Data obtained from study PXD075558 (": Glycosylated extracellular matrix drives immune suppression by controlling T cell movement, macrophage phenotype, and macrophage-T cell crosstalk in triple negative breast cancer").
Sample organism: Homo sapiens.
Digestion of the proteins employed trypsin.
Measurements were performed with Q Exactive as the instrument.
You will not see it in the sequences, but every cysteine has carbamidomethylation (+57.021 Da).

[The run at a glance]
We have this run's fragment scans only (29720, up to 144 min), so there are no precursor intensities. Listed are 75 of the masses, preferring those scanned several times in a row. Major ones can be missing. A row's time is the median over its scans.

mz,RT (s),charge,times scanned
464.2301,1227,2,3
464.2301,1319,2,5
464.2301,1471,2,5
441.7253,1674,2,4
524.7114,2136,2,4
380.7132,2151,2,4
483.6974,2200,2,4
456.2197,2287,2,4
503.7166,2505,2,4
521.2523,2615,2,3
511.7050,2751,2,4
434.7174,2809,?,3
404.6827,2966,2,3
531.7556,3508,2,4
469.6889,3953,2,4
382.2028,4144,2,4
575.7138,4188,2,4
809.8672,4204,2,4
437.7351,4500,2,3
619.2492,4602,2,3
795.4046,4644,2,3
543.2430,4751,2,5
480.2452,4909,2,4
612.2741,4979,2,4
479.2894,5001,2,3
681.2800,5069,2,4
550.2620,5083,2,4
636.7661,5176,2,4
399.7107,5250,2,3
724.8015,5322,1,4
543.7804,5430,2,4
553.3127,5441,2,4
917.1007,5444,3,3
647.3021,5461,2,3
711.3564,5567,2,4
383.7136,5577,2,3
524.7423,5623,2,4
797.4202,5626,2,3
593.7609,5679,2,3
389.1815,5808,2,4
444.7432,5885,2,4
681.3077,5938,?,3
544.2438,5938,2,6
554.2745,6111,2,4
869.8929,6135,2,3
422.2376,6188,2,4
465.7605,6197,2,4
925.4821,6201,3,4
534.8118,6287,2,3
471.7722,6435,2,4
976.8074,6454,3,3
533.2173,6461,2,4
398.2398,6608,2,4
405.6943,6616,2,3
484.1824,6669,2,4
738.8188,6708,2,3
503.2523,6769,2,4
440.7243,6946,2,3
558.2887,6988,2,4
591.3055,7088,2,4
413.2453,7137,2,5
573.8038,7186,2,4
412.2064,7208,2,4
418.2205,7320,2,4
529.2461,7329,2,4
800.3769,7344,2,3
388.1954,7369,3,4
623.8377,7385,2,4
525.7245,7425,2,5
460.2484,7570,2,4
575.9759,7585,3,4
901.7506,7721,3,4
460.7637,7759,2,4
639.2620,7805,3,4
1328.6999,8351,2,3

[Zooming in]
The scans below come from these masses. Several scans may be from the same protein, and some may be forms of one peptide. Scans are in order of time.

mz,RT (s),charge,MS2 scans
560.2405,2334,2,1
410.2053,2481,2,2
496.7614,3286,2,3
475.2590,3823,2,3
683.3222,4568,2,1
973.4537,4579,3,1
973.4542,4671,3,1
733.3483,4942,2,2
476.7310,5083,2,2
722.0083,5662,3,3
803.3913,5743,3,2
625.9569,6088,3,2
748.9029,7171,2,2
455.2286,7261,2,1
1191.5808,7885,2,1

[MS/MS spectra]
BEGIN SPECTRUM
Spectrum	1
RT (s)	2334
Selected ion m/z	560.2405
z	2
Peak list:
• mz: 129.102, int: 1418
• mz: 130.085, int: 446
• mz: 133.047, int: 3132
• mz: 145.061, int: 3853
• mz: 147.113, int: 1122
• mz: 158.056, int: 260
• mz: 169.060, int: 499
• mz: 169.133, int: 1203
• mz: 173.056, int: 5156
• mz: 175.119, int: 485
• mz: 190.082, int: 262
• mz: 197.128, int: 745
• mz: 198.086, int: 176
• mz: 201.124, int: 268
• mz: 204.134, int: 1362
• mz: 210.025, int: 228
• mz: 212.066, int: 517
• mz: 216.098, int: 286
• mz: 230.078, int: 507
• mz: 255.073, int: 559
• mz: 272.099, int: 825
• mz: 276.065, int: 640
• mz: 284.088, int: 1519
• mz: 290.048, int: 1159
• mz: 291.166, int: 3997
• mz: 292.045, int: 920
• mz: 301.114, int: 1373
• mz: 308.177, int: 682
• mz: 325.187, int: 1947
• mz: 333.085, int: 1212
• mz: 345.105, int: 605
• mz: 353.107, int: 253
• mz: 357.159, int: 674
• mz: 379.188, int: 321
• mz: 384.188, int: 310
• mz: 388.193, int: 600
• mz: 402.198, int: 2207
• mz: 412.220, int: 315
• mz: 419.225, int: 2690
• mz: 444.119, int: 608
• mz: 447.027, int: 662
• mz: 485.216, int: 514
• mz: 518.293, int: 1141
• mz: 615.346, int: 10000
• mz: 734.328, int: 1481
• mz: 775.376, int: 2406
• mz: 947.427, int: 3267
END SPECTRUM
Peak labels:
147.113 → y1 +K
204.134 → y2 +G
291.166 → y3 +S
419.225 → y4 +Q
518.293 → y5 +V
615.346 → y6 +P
308.177 → y6++
775.376 → y7 +C
388.193 → y7++
947.427 → y9 +GD
173.056 → b1 +(+43.01)-E
230.078 → b2 +G
345.105 → b3 +D
129.102 → y1-H2O
130.085 → y1-NH3
402.198 → y4-NH3
379.188 → y7-H2O++
212.066 → b2-H2O
145.061 → a1
169.133 → PV-CO internal
197.128 → PV internal
198.086 → QS-H2O internal
216.098 → QS internal
276.065 → DC internal
325.187 → PVQ internal
333.085 → GDC internal
357.159 → CPV internal
412.220 → PVQS internal
485.216 → CPVQ internal
First choice: (+43.01)-EGDCPVQSGK [strong]

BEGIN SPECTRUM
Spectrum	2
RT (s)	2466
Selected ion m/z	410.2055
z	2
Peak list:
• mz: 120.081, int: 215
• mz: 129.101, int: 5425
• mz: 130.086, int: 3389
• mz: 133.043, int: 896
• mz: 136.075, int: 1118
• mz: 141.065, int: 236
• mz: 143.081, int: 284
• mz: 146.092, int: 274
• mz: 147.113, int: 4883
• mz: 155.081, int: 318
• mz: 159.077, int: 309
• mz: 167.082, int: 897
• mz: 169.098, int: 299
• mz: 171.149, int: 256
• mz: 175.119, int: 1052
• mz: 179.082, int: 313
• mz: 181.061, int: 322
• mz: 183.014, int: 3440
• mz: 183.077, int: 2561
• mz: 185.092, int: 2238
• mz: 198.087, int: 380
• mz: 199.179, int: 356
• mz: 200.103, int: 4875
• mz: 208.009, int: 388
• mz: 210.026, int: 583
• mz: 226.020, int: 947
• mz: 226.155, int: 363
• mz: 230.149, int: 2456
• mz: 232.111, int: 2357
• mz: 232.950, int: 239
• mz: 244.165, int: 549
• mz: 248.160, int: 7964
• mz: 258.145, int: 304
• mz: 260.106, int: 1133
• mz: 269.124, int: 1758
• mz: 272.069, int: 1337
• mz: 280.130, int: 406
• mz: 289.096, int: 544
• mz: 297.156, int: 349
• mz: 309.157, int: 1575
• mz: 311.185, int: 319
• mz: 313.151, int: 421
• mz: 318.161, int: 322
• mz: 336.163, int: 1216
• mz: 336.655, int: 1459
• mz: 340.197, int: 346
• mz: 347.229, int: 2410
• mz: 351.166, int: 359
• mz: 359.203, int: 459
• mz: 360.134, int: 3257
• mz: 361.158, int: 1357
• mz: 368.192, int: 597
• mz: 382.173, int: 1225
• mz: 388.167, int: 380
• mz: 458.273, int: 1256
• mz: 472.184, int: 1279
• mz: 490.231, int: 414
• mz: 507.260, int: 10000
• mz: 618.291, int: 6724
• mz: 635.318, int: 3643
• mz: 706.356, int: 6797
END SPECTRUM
Peak labels:
147.113 → y1 +K
248.160 → y2 +T
347.229 → y3 +V
507.260 → y4 +C
635.318 → y5 +Q
318.161 → y5++
706.356 → y6 +A
185.092 → b2 +(+42.01)-AA
313.151 → b3 +Q
129.101 → y1-H2O
130.086 → y1-NH3
230.149 → y2-H2O
490.231 → y4-NH3
618.291 → y5-NH3
309.157 → y5-H2O++
167.082 → b2-H2O
200.103 → AQ internal
232.111 → CV-CO internal
260.106 → CV internal
289.096 → QC internal
360.134 → AQC internal
388.167 → QCV internal
133.043 → imm C(cam)
First choice: (+42.01)-AAQCVTK [very strong]

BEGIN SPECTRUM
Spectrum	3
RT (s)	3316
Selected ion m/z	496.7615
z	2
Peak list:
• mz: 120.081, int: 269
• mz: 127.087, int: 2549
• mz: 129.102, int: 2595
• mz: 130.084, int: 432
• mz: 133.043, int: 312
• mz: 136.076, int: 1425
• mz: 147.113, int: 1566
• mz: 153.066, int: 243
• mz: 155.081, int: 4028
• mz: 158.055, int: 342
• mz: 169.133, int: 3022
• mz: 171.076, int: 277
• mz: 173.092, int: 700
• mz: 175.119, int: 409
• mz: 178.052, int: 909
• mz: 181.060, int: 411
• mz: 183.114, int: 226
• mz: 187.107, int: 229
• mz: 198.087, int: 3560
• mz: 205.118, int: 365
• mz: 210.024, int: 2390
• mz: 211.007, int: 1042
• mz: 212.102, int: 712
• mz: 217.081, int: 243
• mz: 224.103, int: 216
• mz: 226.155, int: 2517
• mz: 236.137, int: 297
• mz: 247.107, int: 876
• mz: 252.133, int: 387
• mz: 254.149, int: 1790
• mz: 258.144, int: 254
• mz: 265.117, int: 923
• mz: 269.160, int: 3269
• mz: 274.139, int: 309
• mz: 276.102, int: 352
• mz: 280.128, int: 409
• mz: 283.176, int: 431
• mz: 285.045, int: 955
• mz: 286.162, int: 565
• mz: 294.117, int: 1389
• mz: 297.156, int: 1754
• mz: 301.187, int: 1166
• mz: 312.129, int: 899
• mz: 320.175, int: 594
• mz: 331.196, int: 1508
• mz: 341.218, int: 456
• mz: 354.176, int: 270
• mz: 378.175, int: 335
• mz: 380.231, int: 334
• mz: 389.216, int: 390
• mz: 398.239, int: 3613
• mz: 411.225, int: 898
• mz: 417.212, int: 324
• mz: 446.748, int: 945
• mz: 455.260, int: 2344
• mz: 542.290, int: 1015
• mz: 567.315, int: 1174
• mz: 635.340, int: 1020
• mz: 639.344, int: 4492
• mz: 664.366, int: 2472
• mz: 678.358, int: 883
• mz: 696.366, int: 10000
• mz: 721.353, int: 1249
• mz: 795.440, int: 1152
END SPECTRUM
Peak labels:
147.113 → y1 +K
301.187 → y3 +PG
398.239 → y4 +P
455.260 → y5 +G
542.290 → y6 +S
639.344 → y7 +P
320.175 → y7++
696.366 → y8 +G
795.440 → y9 +V
446.748 → y10++ +P
198.087 → b2 +(+43.01)-GP
297.156 → b3 +V
354.176 → b4 +G
129.102 → y1-H2O
130.084 → y1-NH3
187.107 → y2-NH3
283.176 → y3-H2O
380.231 → y4-H2O
678.358 → y8-H2O
389.216 → y9-H2O++
269.160 → a3
127.087 → GP-CO internal
155.081 → GP internal
252.133 → GPP internal
254.149 → PVG internal
First choice: (+43.01)-GPVGPSGPPGK [strong]

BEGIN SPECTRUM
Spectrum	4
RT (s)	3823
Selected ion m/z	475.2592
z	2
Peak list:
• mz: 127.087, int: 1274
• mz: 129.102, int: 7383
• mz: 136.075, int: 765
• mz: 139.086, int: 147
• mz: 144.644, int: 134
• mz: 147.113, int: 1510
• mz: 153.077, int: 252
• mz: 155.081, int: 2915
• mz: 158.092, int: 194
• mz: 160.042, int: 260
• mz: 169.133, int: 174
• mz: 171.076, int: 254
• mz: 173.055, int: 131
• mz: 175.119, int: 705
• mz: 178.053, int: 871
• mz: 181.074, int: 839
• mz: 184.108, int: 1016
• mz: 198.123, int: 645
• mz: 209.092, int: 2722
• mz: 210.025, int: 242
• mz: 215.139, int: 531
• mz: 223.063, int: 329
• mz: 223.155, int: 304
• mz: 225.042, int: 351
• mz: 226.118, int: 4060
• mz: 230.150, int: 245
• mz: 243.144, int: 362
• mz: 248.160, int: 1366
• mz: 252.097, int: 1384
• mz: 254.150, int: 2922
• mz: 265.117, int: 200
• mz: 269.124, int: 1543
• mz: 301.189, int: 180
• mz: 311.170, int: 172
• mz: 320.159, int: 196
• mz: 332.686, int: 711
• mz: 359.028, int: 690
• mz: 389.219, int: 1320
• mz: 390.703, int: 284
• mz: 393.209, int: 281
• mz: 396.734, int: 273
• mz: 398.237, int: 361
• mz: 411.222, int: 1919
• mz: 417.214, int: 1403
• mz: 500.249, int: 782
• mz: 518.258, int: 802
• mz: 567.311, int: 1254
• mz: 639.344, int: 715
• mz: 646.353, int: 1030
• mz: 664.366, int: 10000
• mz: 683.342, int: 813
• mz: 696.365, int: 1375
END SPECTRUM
Relative to scan 3, this peptide measures about 43.00 Da lighter. The peaks in common include scan 3's y1, y3, y4, y7 and y8. Shifted by that mass: scan 3's b2 to 155.081, b3 to 254.150, b4 to 311.170.
Peak labels:
147.113 → y1 +K
301.189 → y3 +PG
398.237 → y4 +P
639.344 → y7 +PSG
696.365 → y8 +G
155.081 → b2 +GP
254.150 → b3 +V
311.170 → b4 +G
129.102 → y1-H2O
389.219 → y9-H2O++
127.087 → a2
First choice: GPVGPSGPPGK [very strong]

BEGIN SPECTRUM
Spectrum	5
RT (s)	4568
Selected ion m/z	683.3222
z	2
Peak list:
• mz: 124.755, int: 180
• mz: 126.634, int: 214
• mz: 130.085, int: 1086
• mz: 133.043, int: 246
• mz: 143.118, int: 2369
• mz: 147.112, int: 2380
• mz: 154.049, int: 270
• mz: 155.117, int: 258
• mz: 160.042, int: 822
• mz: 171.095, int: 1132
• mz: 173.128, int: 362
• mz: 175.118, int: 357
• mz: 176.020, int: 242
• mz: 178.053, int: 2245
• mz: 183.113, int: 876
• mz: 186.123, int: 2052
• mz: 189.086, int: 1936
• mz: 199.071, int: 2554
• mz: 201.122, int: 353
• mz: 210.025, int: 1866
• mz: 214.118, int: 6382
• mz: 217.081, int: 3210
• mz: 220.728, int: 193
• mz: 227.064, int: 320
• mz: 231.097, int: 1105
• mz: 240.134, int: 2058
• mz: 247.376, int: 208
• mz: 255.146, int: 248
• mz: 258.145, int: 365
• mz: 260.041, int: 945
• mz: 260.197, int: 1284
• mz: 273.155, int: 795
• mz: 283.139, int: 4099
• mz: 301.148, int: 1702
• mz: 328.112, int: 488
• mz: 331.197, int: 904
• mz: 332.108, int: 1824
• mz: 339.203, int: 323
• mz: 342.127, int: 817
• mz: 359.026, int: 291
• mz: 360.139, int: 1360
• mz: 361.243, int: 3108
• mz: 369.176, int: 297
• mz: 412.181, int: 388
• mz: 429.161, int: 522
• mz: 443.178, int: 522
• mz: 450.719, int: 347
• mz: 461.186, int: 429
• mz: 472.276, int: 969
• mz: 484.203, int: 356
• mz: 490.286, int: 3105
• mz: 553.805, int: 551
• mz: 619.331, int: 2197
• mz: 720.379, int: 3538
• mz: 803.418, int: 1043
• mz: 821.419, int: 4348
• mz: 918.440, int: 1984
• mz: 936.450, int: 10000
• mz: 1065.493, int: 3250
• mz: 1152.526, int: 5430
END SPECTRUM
Peak labels:
175.118 → y1 +R
1065.493 → y8
1152.526 → y9 +S
214.118 → b2 +NV
301.148 → b3 +S
461.186 → b4 +C
283.139 → b3-H2O
186.123 → a2
273.155 → a3
133.043 → imm C(cam)
First choice: NVSCKNCSIQR [strong]

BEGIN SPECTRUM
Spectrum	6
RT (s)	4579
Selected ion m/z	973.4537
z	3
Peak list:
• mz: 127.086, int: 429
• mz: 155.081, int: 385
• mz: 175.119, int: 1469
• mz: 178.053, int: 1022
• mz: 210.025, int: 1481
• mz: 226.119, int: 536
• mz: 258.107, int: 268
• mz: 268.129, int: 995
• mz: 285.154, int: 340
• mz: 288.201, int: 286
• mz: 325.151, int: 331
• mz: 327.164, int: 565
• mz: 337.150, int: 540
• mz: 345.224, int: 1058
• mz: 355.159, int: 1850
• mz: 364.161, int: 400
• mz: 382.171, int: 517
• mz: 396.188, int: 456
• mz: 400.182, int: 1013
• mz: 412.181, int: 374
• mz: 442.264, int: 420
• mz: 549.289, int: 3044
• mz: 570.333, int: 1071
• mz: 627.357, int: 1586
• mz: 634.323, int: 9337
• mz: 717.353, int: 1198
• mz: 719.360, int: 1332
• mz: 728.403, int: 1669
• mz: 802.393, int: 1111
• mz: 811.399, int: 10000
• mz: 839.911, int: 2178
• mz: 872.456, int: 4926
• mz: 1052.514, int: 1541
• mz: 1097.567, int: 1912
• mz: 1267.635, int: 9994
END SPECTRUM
Peak labels:
175.119 → y1 +R
288.201 → y2 +I
345.224 → y3 +G
570.333 → y5 +PQ
627.357 → y6 +G
728.403 → y7 +T
872.456 → y9 +GS
1097.567 → y11 +PQ
549.289 → y11++
1267.635 → y13 +P(+15.99)G
634.323 → y13++
811.399 → y17++
839.911 → y18++ +G
1052.514 → y23++
155.081 → b2 +GP
400.182 → b5 +TGS
802.393 → y17-H2O++
382.171 → b5-H2O
127.086 → a2
226.119 → PQ internal
258.107 → GSP(+15.99) internal
268.129 → GPP(+15.99) internal
325.151 → GPP(+15.99)G internal
355.159 → SGPP(+15.99) internal
396.188 → P(+15.99)GPQ internal
First choice: GPTGSP(+15.99)GTSGPP(+15.99)GSAGPP(+15.99)GSP(+15.99)GPQGSTGPQGIR [very weak]

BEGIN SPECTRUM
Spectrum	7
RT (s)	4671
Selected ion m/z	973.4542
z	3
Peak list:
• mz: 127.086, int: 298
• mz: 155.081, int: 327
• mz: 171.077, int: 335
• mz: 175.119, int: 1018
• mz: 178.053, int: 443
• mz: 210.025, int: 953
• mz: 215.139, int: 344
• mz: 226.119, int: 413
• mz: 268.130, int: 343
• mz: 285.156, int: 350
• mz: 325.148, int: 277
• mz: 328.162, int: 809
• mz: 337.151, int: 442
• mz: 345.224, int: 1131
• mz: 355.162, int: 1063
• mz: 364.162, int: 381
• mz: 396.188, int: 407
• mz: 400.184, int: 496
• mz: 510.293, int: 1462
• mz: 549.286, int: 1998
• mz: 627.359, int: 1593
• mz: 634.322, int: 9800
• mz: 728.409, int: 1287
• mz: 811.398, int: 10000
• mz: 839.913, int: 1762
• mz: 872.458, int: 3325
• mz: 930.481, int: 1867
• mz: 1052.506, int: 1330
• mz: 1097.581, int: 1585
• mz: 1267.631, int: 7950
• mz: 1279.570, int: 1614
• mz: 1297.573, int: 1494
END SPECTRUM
Peak labels:
175.119 → y1 +R
345.224 → y3 +GI
627.359 → y6 +GPQ
728.409 → y7 +T
872.458 → y9 +GS
1097.581 → y11 +PQ
549.286 → y11++
1267.631 → y13 +P(+15.99)G
634.322 → y13++
811.398 → y17++
839.913 → y18++ +G
1052.506 → y23++
155.081 → b2 +GP
400.184 → b5 +TGS
1297.573 → b16
1279.570 → b16-H2O
127.086 → a2
171.077 → P(+15.99)G internal
226.119 → PQ internal
268.130 → GPP(+15.99) internal
325.148 → GPP(+15.99)G internal
355.162 → SGPP(+15.99) internal
396.188 → P(+15.99)GPQ internal
First choice: GPTGSP(+15.99)GTSGPP(+15.99)GSAGPP(+15.99)GSP(+15.99)GPQGSTGPQGIR [very weak]

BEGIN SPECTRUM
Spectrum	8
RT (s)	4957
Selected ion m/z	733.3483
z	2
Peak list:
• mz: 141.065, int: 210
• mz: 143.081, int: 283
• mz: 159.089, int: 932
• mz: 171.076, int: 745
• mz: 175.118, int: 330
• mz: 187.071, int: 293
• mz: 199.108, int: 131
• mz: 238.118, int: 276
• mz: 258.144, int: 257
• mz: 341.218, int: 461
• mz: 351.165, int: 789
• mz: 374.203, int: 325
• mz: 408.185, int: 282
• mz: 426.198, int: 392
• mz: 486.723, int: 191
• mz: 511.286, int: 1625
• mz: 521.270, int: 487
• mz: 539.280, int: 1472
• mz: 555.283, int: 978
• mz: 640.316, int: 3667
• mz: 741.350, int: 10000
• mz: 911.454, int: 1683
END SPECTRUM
Peak labels: nothing assigned
First choice: unassigned

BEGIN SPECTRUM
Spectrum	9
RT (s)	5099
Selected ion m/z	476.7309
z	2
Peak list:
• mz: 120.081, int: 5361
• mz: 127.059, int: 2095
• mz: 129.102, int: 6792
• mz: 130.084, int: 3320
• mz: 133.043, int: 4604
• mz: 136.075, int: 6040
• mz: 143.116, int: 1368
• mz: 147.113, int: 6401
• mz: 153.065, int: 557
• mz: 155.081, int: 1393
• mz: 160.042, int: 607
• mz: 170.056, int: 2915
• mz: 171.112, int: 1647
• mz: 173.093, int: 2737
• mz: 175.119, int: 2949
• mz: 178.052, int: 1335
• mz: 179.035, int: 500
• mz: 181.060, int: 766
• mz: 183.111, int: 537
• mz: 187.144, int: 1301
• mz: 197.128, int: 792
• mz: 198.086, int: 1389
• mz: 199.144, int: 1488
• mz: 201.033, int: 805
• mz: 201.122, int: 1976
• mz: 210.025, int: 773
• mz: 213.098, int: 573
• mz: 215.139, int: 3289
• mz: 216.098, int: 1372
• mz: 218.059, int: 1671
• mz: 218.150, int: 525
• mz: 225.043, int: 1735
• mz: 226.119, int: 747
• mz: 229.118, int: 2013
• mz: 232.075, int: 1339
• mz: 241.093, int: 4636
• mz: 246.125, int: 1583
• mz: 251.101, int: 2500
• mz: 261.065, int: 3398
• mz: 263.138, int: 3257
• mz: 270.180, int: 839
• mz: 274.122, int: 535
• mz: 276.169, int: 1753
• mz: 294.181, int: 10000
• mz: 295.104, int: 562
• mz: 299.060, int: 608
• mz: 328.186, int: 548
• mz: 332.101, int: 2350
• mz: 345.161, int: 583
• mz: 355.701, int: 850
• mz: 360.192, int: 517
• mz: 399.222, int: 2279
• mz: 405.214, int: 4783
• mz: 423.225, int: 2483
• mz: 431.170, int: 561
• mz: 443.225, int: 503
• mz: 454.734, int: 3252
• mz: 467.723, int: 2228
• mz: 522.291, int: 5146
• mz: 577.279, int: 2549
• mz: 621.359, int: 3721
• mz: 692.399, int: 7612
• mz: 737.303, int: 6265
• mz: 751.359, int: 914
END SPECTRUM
Peak labels:
147.113 → y1 +K
294.181 → y2 +F
423.225 → y3 +E
522.291 → y4 +V
621.359 → y5 +V
692.399 → y6 +A
261.065 → b2 +(+43.01)-GC
332.101 → b3 +A
431.170 → b4 +V
129.102 → y1-H2O
130.084 → y1-NH3
276.169 → y2-H2O
405.214 → y3-H2O
467.723 → prec-H2O++
270.180 → AVV internal
328.186 → VVE internal
399.222 → AVVE internal
120.081 → imm F
133.043 → imm C(cam)
First choice: (+43.01)-GCAVVEFK [strong]

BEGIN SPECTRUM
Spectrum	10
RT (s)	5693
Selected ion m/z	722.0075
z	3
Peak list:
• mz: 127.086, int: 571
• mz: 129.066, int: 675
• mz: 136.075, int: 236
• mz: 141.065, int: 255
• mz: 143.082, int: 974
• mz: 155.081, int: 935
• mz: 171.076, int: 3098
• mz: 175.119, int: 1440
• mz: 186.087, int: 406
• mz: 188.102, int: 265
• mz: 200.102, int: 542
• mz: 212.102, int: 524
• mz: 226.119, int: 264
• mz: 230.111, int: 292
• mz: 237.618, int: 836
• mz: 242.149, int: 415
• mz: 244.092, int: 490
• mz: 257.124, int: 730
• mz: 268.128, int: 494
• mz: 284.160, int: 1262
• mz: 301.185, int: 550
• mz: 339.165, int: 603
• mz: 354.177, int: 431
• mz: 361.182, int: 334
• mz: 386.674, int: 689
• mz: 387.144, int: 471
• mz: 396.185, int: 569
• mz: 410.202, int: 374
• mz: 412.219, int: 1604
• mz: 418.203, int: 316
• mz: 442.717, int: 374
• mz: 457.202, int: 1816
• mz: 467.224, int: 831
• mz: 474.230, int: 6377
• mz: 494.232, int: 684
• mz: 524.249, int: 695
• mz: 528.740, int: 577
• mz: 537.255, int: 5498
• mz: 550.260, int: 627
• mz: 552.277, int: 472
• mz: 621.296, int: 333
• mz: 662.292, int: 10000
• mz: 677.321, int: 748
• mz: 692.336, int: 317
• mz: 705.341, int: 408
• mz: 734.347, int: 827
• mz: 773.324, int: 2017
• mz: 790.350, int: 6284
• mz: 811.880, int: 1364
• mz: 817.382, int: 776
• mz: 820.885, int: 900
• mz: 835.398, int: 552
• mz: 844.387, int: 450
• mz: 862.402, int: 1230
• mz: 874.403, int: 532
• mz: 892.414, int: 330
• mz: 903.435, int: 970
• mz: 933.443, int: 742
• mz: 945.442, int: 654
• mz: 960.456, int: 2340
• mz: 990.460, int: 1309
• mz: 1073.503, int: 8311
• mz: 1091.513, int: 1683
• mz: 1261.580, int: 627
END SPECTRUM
Peak labels:
175.119 → y1 +R
361.182 → y3 +GE
474.230 → y4 +P(+15.99)
237.618 → y4++
662.292 → y6 +GM
790.350 → y7 +Q
903.435 → y8 +L
960.456 → y9 +G
1073.503 → y10 +P(+15.99)
537.255 → y10++
820.885 → y17++
129.066 → b2 +GA
200.102 → b3 +A
257.124 → b4 +G
354.177 → b5 +P
467.224 → b6 +P(+15.99)
524.249 → b7 +G
621.296 → b8 +P
734.347 → b9 +P(+15.99)
862.402 → b11 +GA
933.443 → b12 +A
990.460 → b13 +G
1091.513 → b14 +T
1261.580 → b16 +P(+15.99)G
457.202 → y4-NH3
773.324 → y7-NH3
386.674 → y7-H2O++
528.740 → y10-NH3++
811.880 → y17-H2O++
945.442 → y20-H2O++
844.387 → b11-H2O
127.086 → GP-CO internal
143.082 → AA internal
155.081 → GP internal
171.076 → P(+15.99)G internal
186.087 → QG internal
212.102 → AGT-H2O internal
226.119 → AGP internal
230.111 → AGT internal
242.149 → LQ internal
268.128 → GPP(+15.99) internal
284.160 → P(+15.99)GL internal
339.165 → AGPP(+15.99) internal
410.202 → PP(+15.99)GAA internal
412.219 → P(+15.99)GLQ internal
First choice: GAAGPP(+15.99)GPP(+15.99)GAAGTP(+15.99)GLQGMP(+15.99)GER [strong]

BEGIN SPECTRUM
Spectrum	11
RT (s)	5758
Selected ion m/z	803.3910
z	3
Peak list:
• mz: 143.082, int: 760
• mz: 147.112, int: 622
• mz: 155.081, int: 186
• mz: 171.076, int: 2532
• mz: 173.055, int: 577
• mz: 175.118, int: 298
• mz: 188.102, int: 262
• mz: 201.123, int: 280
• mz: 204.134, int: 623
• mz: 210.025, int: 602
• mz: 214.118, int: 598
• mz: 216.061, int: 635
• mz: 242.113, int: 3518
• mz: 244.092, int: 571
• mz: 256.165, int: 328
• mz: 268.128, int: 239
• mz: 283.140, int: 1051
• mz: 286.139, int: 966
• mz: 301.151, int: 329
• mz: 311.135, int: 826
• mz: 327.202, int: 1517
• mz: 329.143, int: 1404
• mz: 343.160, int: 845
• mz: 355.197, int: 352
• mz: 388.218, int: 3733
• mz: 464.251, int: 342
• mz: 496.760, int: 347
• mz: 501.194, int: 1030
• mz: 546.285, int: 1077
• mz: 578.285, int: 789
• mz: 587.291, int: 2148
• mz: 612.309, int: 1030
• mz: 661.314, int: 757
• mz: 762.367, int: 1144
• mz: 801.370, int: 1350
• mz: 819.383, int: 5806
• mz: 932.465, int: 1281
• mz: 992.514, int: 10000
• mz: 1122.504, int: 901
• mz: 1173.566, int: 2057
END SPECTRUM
Peak labels:
147.112 → y1 +K
388.218 → y4 +P(+15.99)GA
546.285 → y6 +GT
661.314 → y7 +D
762.367 → y8 +T
819.383 → y9 +G
932.465 → y10 +I
1173.566 → y13 +P(+15.99)GA
587.291 → y13++
1122.504 → b13
201.123 → y2-NH3
801.370 → y9-H2O
578.285 → y13-H2O++
143.082 → P(+15.99)G-CO internal
155.081 → GP internal
171.076 → P(+15.99)G internal
173.055 → DG internal
242.113 → P(+15.99)GA internal
268.128 → GPP(+15.99) internal
329.143 → GTP(+15.99)G internal
343.160 → TP(+15.99)GA internal
355.197 → LP(+15.99)GA internal
464.251 → PP(+15.99)GPV internal
First choice: GETGPP(+15.99)GPVGSP(+15.99)GLP(+15.99)GAIGTDGTP(+15.99)GAK [very weak]

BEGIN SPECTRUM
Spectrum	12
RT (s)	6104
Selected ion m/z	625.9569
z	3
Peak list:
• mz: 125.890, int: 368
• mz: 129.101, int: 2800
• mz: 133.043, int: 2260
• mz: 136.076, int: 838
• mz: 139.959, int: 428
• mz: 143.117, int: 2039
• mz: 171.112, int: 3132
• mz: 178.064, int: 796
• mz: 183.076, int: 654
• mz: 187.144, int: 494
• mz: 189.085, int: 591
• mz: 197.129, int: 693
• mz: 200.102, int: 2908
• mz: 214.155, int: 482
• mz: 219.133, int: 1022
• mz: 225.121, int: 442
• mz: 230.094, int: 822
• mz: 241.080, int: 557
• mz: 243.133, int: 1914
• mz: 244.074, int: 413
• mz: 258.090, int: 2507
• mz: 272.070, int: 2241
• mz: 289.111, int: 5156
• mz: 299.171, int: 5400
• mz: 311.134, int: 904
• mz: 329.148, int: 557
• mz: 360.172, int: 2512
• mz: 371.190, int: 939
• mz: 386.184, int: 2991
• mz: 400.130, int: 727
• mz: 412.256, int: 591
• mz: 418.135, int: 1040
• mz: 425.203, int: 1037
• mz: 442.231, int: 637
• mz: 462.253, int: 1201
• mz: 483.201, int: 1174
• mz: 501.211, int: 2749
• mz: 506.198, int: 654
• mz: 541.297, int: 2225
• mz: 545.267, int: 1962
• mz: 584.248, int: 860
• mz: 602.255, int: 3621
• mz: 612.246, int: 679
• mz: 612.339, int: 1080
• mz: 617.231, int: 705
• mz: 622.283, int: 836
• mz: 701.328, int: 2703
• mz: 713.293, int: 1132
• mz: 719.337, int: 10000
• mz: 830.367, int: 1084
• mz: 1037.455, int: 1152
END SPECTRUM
Peak labels:
219.133 → y2 +TV
462.253 → y4 +KD
622.283 → y5 +C
719.337 → y6 +P
360.172 → y6++
171.112 → b2 +VA
299.171 → b3 +Q
412.256 → b4 +L
541.297 → b5 +E
612.339 → b6 +A
701.328 → y6-H2O
830.367 → y7-H2O
143.117 → a2
311.134 → EAQ-H2O internal
329.148 → EAQ internal
371.190 → QLE internal
386.184 → PCK internal
400.130 → CQE-H2O internal
418.135 → CQE internal
442.231 → AQLE internal
501.211 → PCKD internal
602.255 → PCKDT internal
133.043 → imm C(cam)
First choice: VAQLEAQCQEPCKDTV [very strong]

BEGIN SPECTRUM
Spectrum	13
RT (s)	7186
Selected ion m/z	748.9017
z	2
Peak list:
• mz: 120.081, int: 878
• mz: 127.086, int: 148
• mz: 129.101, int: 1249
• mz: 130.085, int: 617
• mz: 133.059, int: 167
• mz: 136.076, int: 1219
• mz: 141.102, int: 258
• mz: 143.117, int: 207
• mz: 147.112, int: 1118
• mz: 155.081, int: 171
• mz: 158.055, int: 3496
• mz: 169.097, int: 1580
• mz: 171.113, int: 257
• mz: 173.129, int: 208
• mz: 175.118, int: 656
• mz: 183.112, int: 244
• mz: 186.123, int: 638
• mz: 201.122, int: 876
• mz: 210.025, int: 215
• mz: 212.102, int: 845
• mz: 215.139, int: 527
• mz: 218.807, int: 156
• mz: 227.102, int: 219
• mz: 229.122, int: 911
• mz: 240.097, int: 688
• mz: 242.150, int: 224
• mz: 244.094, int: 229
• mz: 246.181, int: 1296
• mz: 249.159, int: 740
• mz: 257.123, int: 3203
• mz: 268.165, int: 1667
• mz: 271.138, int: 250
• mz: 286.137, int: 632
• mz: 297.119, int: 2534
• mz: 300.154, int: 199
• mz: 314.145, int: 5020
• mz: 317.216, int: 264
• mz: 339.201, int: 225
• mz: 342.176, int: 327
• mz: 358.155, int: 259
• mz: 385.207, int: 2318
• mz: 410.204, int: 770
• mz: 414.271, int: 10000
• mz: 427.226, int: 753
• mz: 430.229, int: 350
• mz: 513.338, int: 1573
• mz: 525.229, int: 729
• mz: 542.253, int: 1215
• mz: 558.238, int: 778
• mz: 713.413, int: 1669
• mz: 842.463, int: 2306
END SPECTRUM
Peak labels:
147.112 → y1 +K
246.181 → y2 +V
317.216 → y3 +A
414.271 → y4 +P
513.338 → y5 +V
713.413 → y7 +AE
842.463 → y8 +E
158.055 → b1 +(+43.01)-N
257.123 → b2 +V
314.145 → b3 +G
427.226 → b4 +L
542.253 → b5 +D
129.101 → y1-H2O
130.085 → y1-NH3
240.097 → b2-NH3
297.119 → b3-NH3
410.204 → b4-NH3
525.229 → b5-NH3
141.102 → PA-CO internal
143.117 → GL-CO internal
169.097 → PA internal
171.113 → GL internal
268.165 → VPA internal
286.137 → GLD internal
300.154 → AEV internal
385.207 → VGLD internal
First choice: (+43.01)-NVGLDIEAEVPAVK [strong]

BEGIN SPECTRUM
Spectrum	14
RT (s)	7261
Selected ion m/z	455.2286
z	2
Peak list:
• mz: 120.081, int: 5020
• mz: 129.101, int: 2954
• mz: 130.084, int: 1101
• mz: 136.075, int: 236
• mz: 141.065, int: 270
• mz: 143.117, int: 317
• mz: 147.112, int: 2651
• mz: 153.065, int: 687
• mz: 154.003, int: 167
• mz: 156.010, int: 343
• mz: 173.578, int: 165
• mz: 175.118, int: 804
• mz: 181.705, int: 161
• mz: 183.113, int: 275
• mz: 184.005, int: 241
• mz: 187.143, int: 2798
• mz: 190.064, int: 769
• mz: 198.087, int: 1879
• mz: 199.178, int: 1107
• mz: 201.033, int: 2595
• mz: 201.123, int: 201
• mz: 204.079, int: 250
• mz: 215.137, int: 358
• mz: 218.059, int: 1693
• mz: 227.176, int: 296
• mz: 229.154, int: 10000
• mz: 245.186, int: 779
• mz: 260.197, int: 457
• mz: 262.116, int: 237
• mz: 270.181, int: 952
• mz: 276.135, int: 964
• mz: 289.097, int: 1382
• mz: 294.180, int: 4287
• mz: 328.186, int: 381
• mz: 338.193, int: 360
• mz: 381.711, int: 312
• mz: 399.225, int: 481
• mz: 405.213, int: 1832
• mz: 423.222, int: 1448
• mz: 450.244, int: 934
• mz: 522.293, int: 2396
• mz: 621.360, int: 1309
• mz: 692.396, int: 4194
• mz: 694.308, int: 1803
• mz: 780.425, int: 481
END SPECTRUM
Compared with scan 9, this peptide measures about 43.00 Da lighter. Recurring here: scan 9's y1, y2, y3, y4, y5 and y6. Moved by the same mass: scan 9's b2 to 218.059, b3 to 289.097.
Peak labels:
147.112 → y1 +K
294.180 → y2 +F
423.222 → y3 +E
522.293 → y4 +V
621.360 → y5 +V
692.396 → y6 +A
218.059 → b2 +GC
289.097 → b3 +A
129.101 → y1-H2O
130.084 → y1-NH3
405.213 → y3-H2O
190.064 → a2
270.181 → AVV internal
328.186 → VVE internal
399.225 → AVVE internal
120.081 → imm F
First choice: GCAVVEFK [very strong]

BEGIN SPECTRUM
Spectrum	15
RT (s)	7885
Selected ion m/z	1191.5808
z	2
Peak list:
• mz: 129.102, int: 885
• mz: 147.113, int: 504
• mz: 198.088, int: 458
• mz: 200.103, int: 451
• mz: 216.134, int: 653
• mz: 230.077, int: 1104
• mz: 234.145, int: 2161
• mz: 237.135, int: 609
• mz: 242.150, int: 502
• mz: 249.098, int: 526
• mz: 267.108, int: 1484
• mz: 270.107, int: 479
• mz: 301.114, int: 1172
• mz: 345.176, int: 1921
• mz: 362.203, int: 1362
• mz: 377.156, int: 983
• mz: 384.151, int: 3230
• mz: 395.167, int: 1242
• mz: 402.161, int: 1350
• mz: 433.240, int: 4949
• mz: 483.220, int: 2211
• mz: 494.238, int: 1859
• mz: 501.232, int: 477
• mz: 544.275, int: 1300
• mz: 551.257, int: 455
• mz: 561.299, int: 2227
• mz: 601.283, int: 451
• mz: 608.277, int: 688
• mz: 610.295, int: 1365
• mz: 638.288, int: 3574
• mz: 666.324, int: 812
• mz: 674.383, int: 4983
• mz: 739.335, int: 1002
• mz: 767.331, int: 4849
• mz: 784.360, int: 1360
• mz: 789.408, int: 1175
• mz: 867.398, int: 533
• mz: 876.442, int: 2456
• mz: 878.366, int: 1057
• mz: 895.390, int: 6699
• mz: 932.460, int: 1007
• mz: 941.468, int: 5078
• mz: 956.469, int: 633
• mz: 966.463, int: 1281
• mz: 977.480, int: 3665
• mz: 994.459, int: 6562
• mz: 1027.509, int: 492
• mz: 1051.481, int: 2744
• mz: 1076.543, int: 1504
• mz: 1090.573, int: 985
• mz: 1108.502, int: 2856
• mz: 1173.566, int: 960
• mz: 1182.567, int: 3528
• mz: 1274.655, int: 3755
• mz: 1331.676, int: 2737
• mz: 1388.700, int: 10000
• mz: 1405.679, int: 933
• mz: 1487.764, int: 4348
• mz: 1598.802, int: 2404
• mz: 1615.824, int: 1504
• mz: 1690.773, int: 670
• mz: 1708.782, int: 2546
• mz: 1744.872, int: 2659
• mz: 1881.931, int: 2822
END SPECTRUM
Peak labels:
147.113 → y1 +K
234.145 → y2 +S
362.203 → y3 +Q
433.240 → y4 +A
561.299 → y5 +Q
674.383 → y6 +L
789.408 → y7 +D
876.442 → y8 +S
977.480 → y9 +T
1090.573 → y10 +L
1274.655 → y12 +PS
1331.676 → y13 +G
1388.700 → y14 +G
1487.764 → y15 +V
1615.824 → y16 +Q
1744.872 → y17 +E
1881.931 → y18 +H
941.468 → y18++
230.077 → b2 +N(+0.98)N
301.114 → b3 +A
402.161 → b4 +T
501.232 → b5 +V
638.288 → b6 +H
767.331 → b7 +E
895.390 → b8 +Q
994.459 → b9 +V
1051.481 → b10 +G
1108.502 → b11 +G
1405.679 → b14 +PSL
1708.782 → b17 +TSD
129.102 → y1-H2O
216.134 → y2-H2O
345.176 → y3-NH3
544.275 → y5-NH3
1598.802 → y16-NH3
932.460 → y18-H2O++
384.151 → b4-H2O
483.220 → b5-H2O
878.366 → b8-NH3
1690.773 → b17-H2O
966.463 → b19-H2O++
610.295 → a6
739.335 → a7
867.398 → a8
1182.567 → prec-H2O++
200.103 → QA internal
237.135 → VH internal
242.150 → LQ internal
249.098 → HE-H2O internal
267.108 → HE internal
377.156 → HEQ-H2O internal
395.167 → HEQ internal
494.238 → VHEQ internal
601.283 → PSLTSD internal
First choice: N(+0.98)NATVHEQVGGPSLTSDLQAQSK [moderate]; else NN(+0.98)ATVHEQVGGPSLTSDLQAQSK [very weak]

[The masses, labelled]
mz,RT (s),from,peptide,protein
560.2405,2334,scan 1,(+43.01)-EGDCPVQSGK,KNG1
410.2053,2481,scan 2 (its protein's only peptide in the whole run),(+42.01)-AAQCVTK,CPNE3 (rests on one peptide)
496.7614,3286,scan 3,(+43.01)-GPVGPSGPPGK,COL3A1
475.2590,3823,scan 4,GPVGPSGPPGK,COL3A1
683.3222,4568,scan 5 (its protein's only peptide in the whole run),NVSCKNCSIQR,EZH2 (rests on one peptide)
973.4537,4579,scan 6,GPTGSP(+15.99)GTSGPP(+15.99)GSAGPP(+15.99)GSP(+15.99)GPQGSTGPQGIR (only a guess),"COL5A2, if the peptide is right"
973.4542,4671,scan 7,GPTGSP(+15.99)GTSGPP(+15.99)GSAGPP(+15.99)GSP(+15.99)GPQGSTGPQGIR (only a guess),"COL5A2, if the peptide is right"
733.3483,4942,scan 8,unknown,-
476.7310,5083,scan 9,(+43.01)-GCAVVEFK,HNRNPM
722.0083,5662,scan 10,GAAGPP(+15.99)GPP(+15.99)GAAGTP(+15.99)GLQGMP(+15.99)GER,COL3A1
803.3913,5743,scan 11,GETGPP(+15.99)GPVGSP(+15.99)GLP(+15.99)GAIGTDGTP(+15.99)GAK (only a guess),"COL5A2, if the peptide is right"
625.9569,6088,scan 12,VAQLEAQCQEPCKDTV,FGG
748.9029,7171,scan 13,(+43.01)-NVGLDIEAEVPAVK,CCT8
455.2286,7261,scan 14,GCAVVEFK,HNRNPM
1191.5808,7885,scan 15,N(+0.98)NATVHEQVGGPSLTSDLQAQSK (site uncertain),VTN

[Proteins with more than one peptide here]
- Scans 3, 4 and 10: 2 peptides of Collagen alpha-1(III) chain (COL3A1, P02461). These scans cover residues 708-731 and 1140-1150 of its 1466 residues.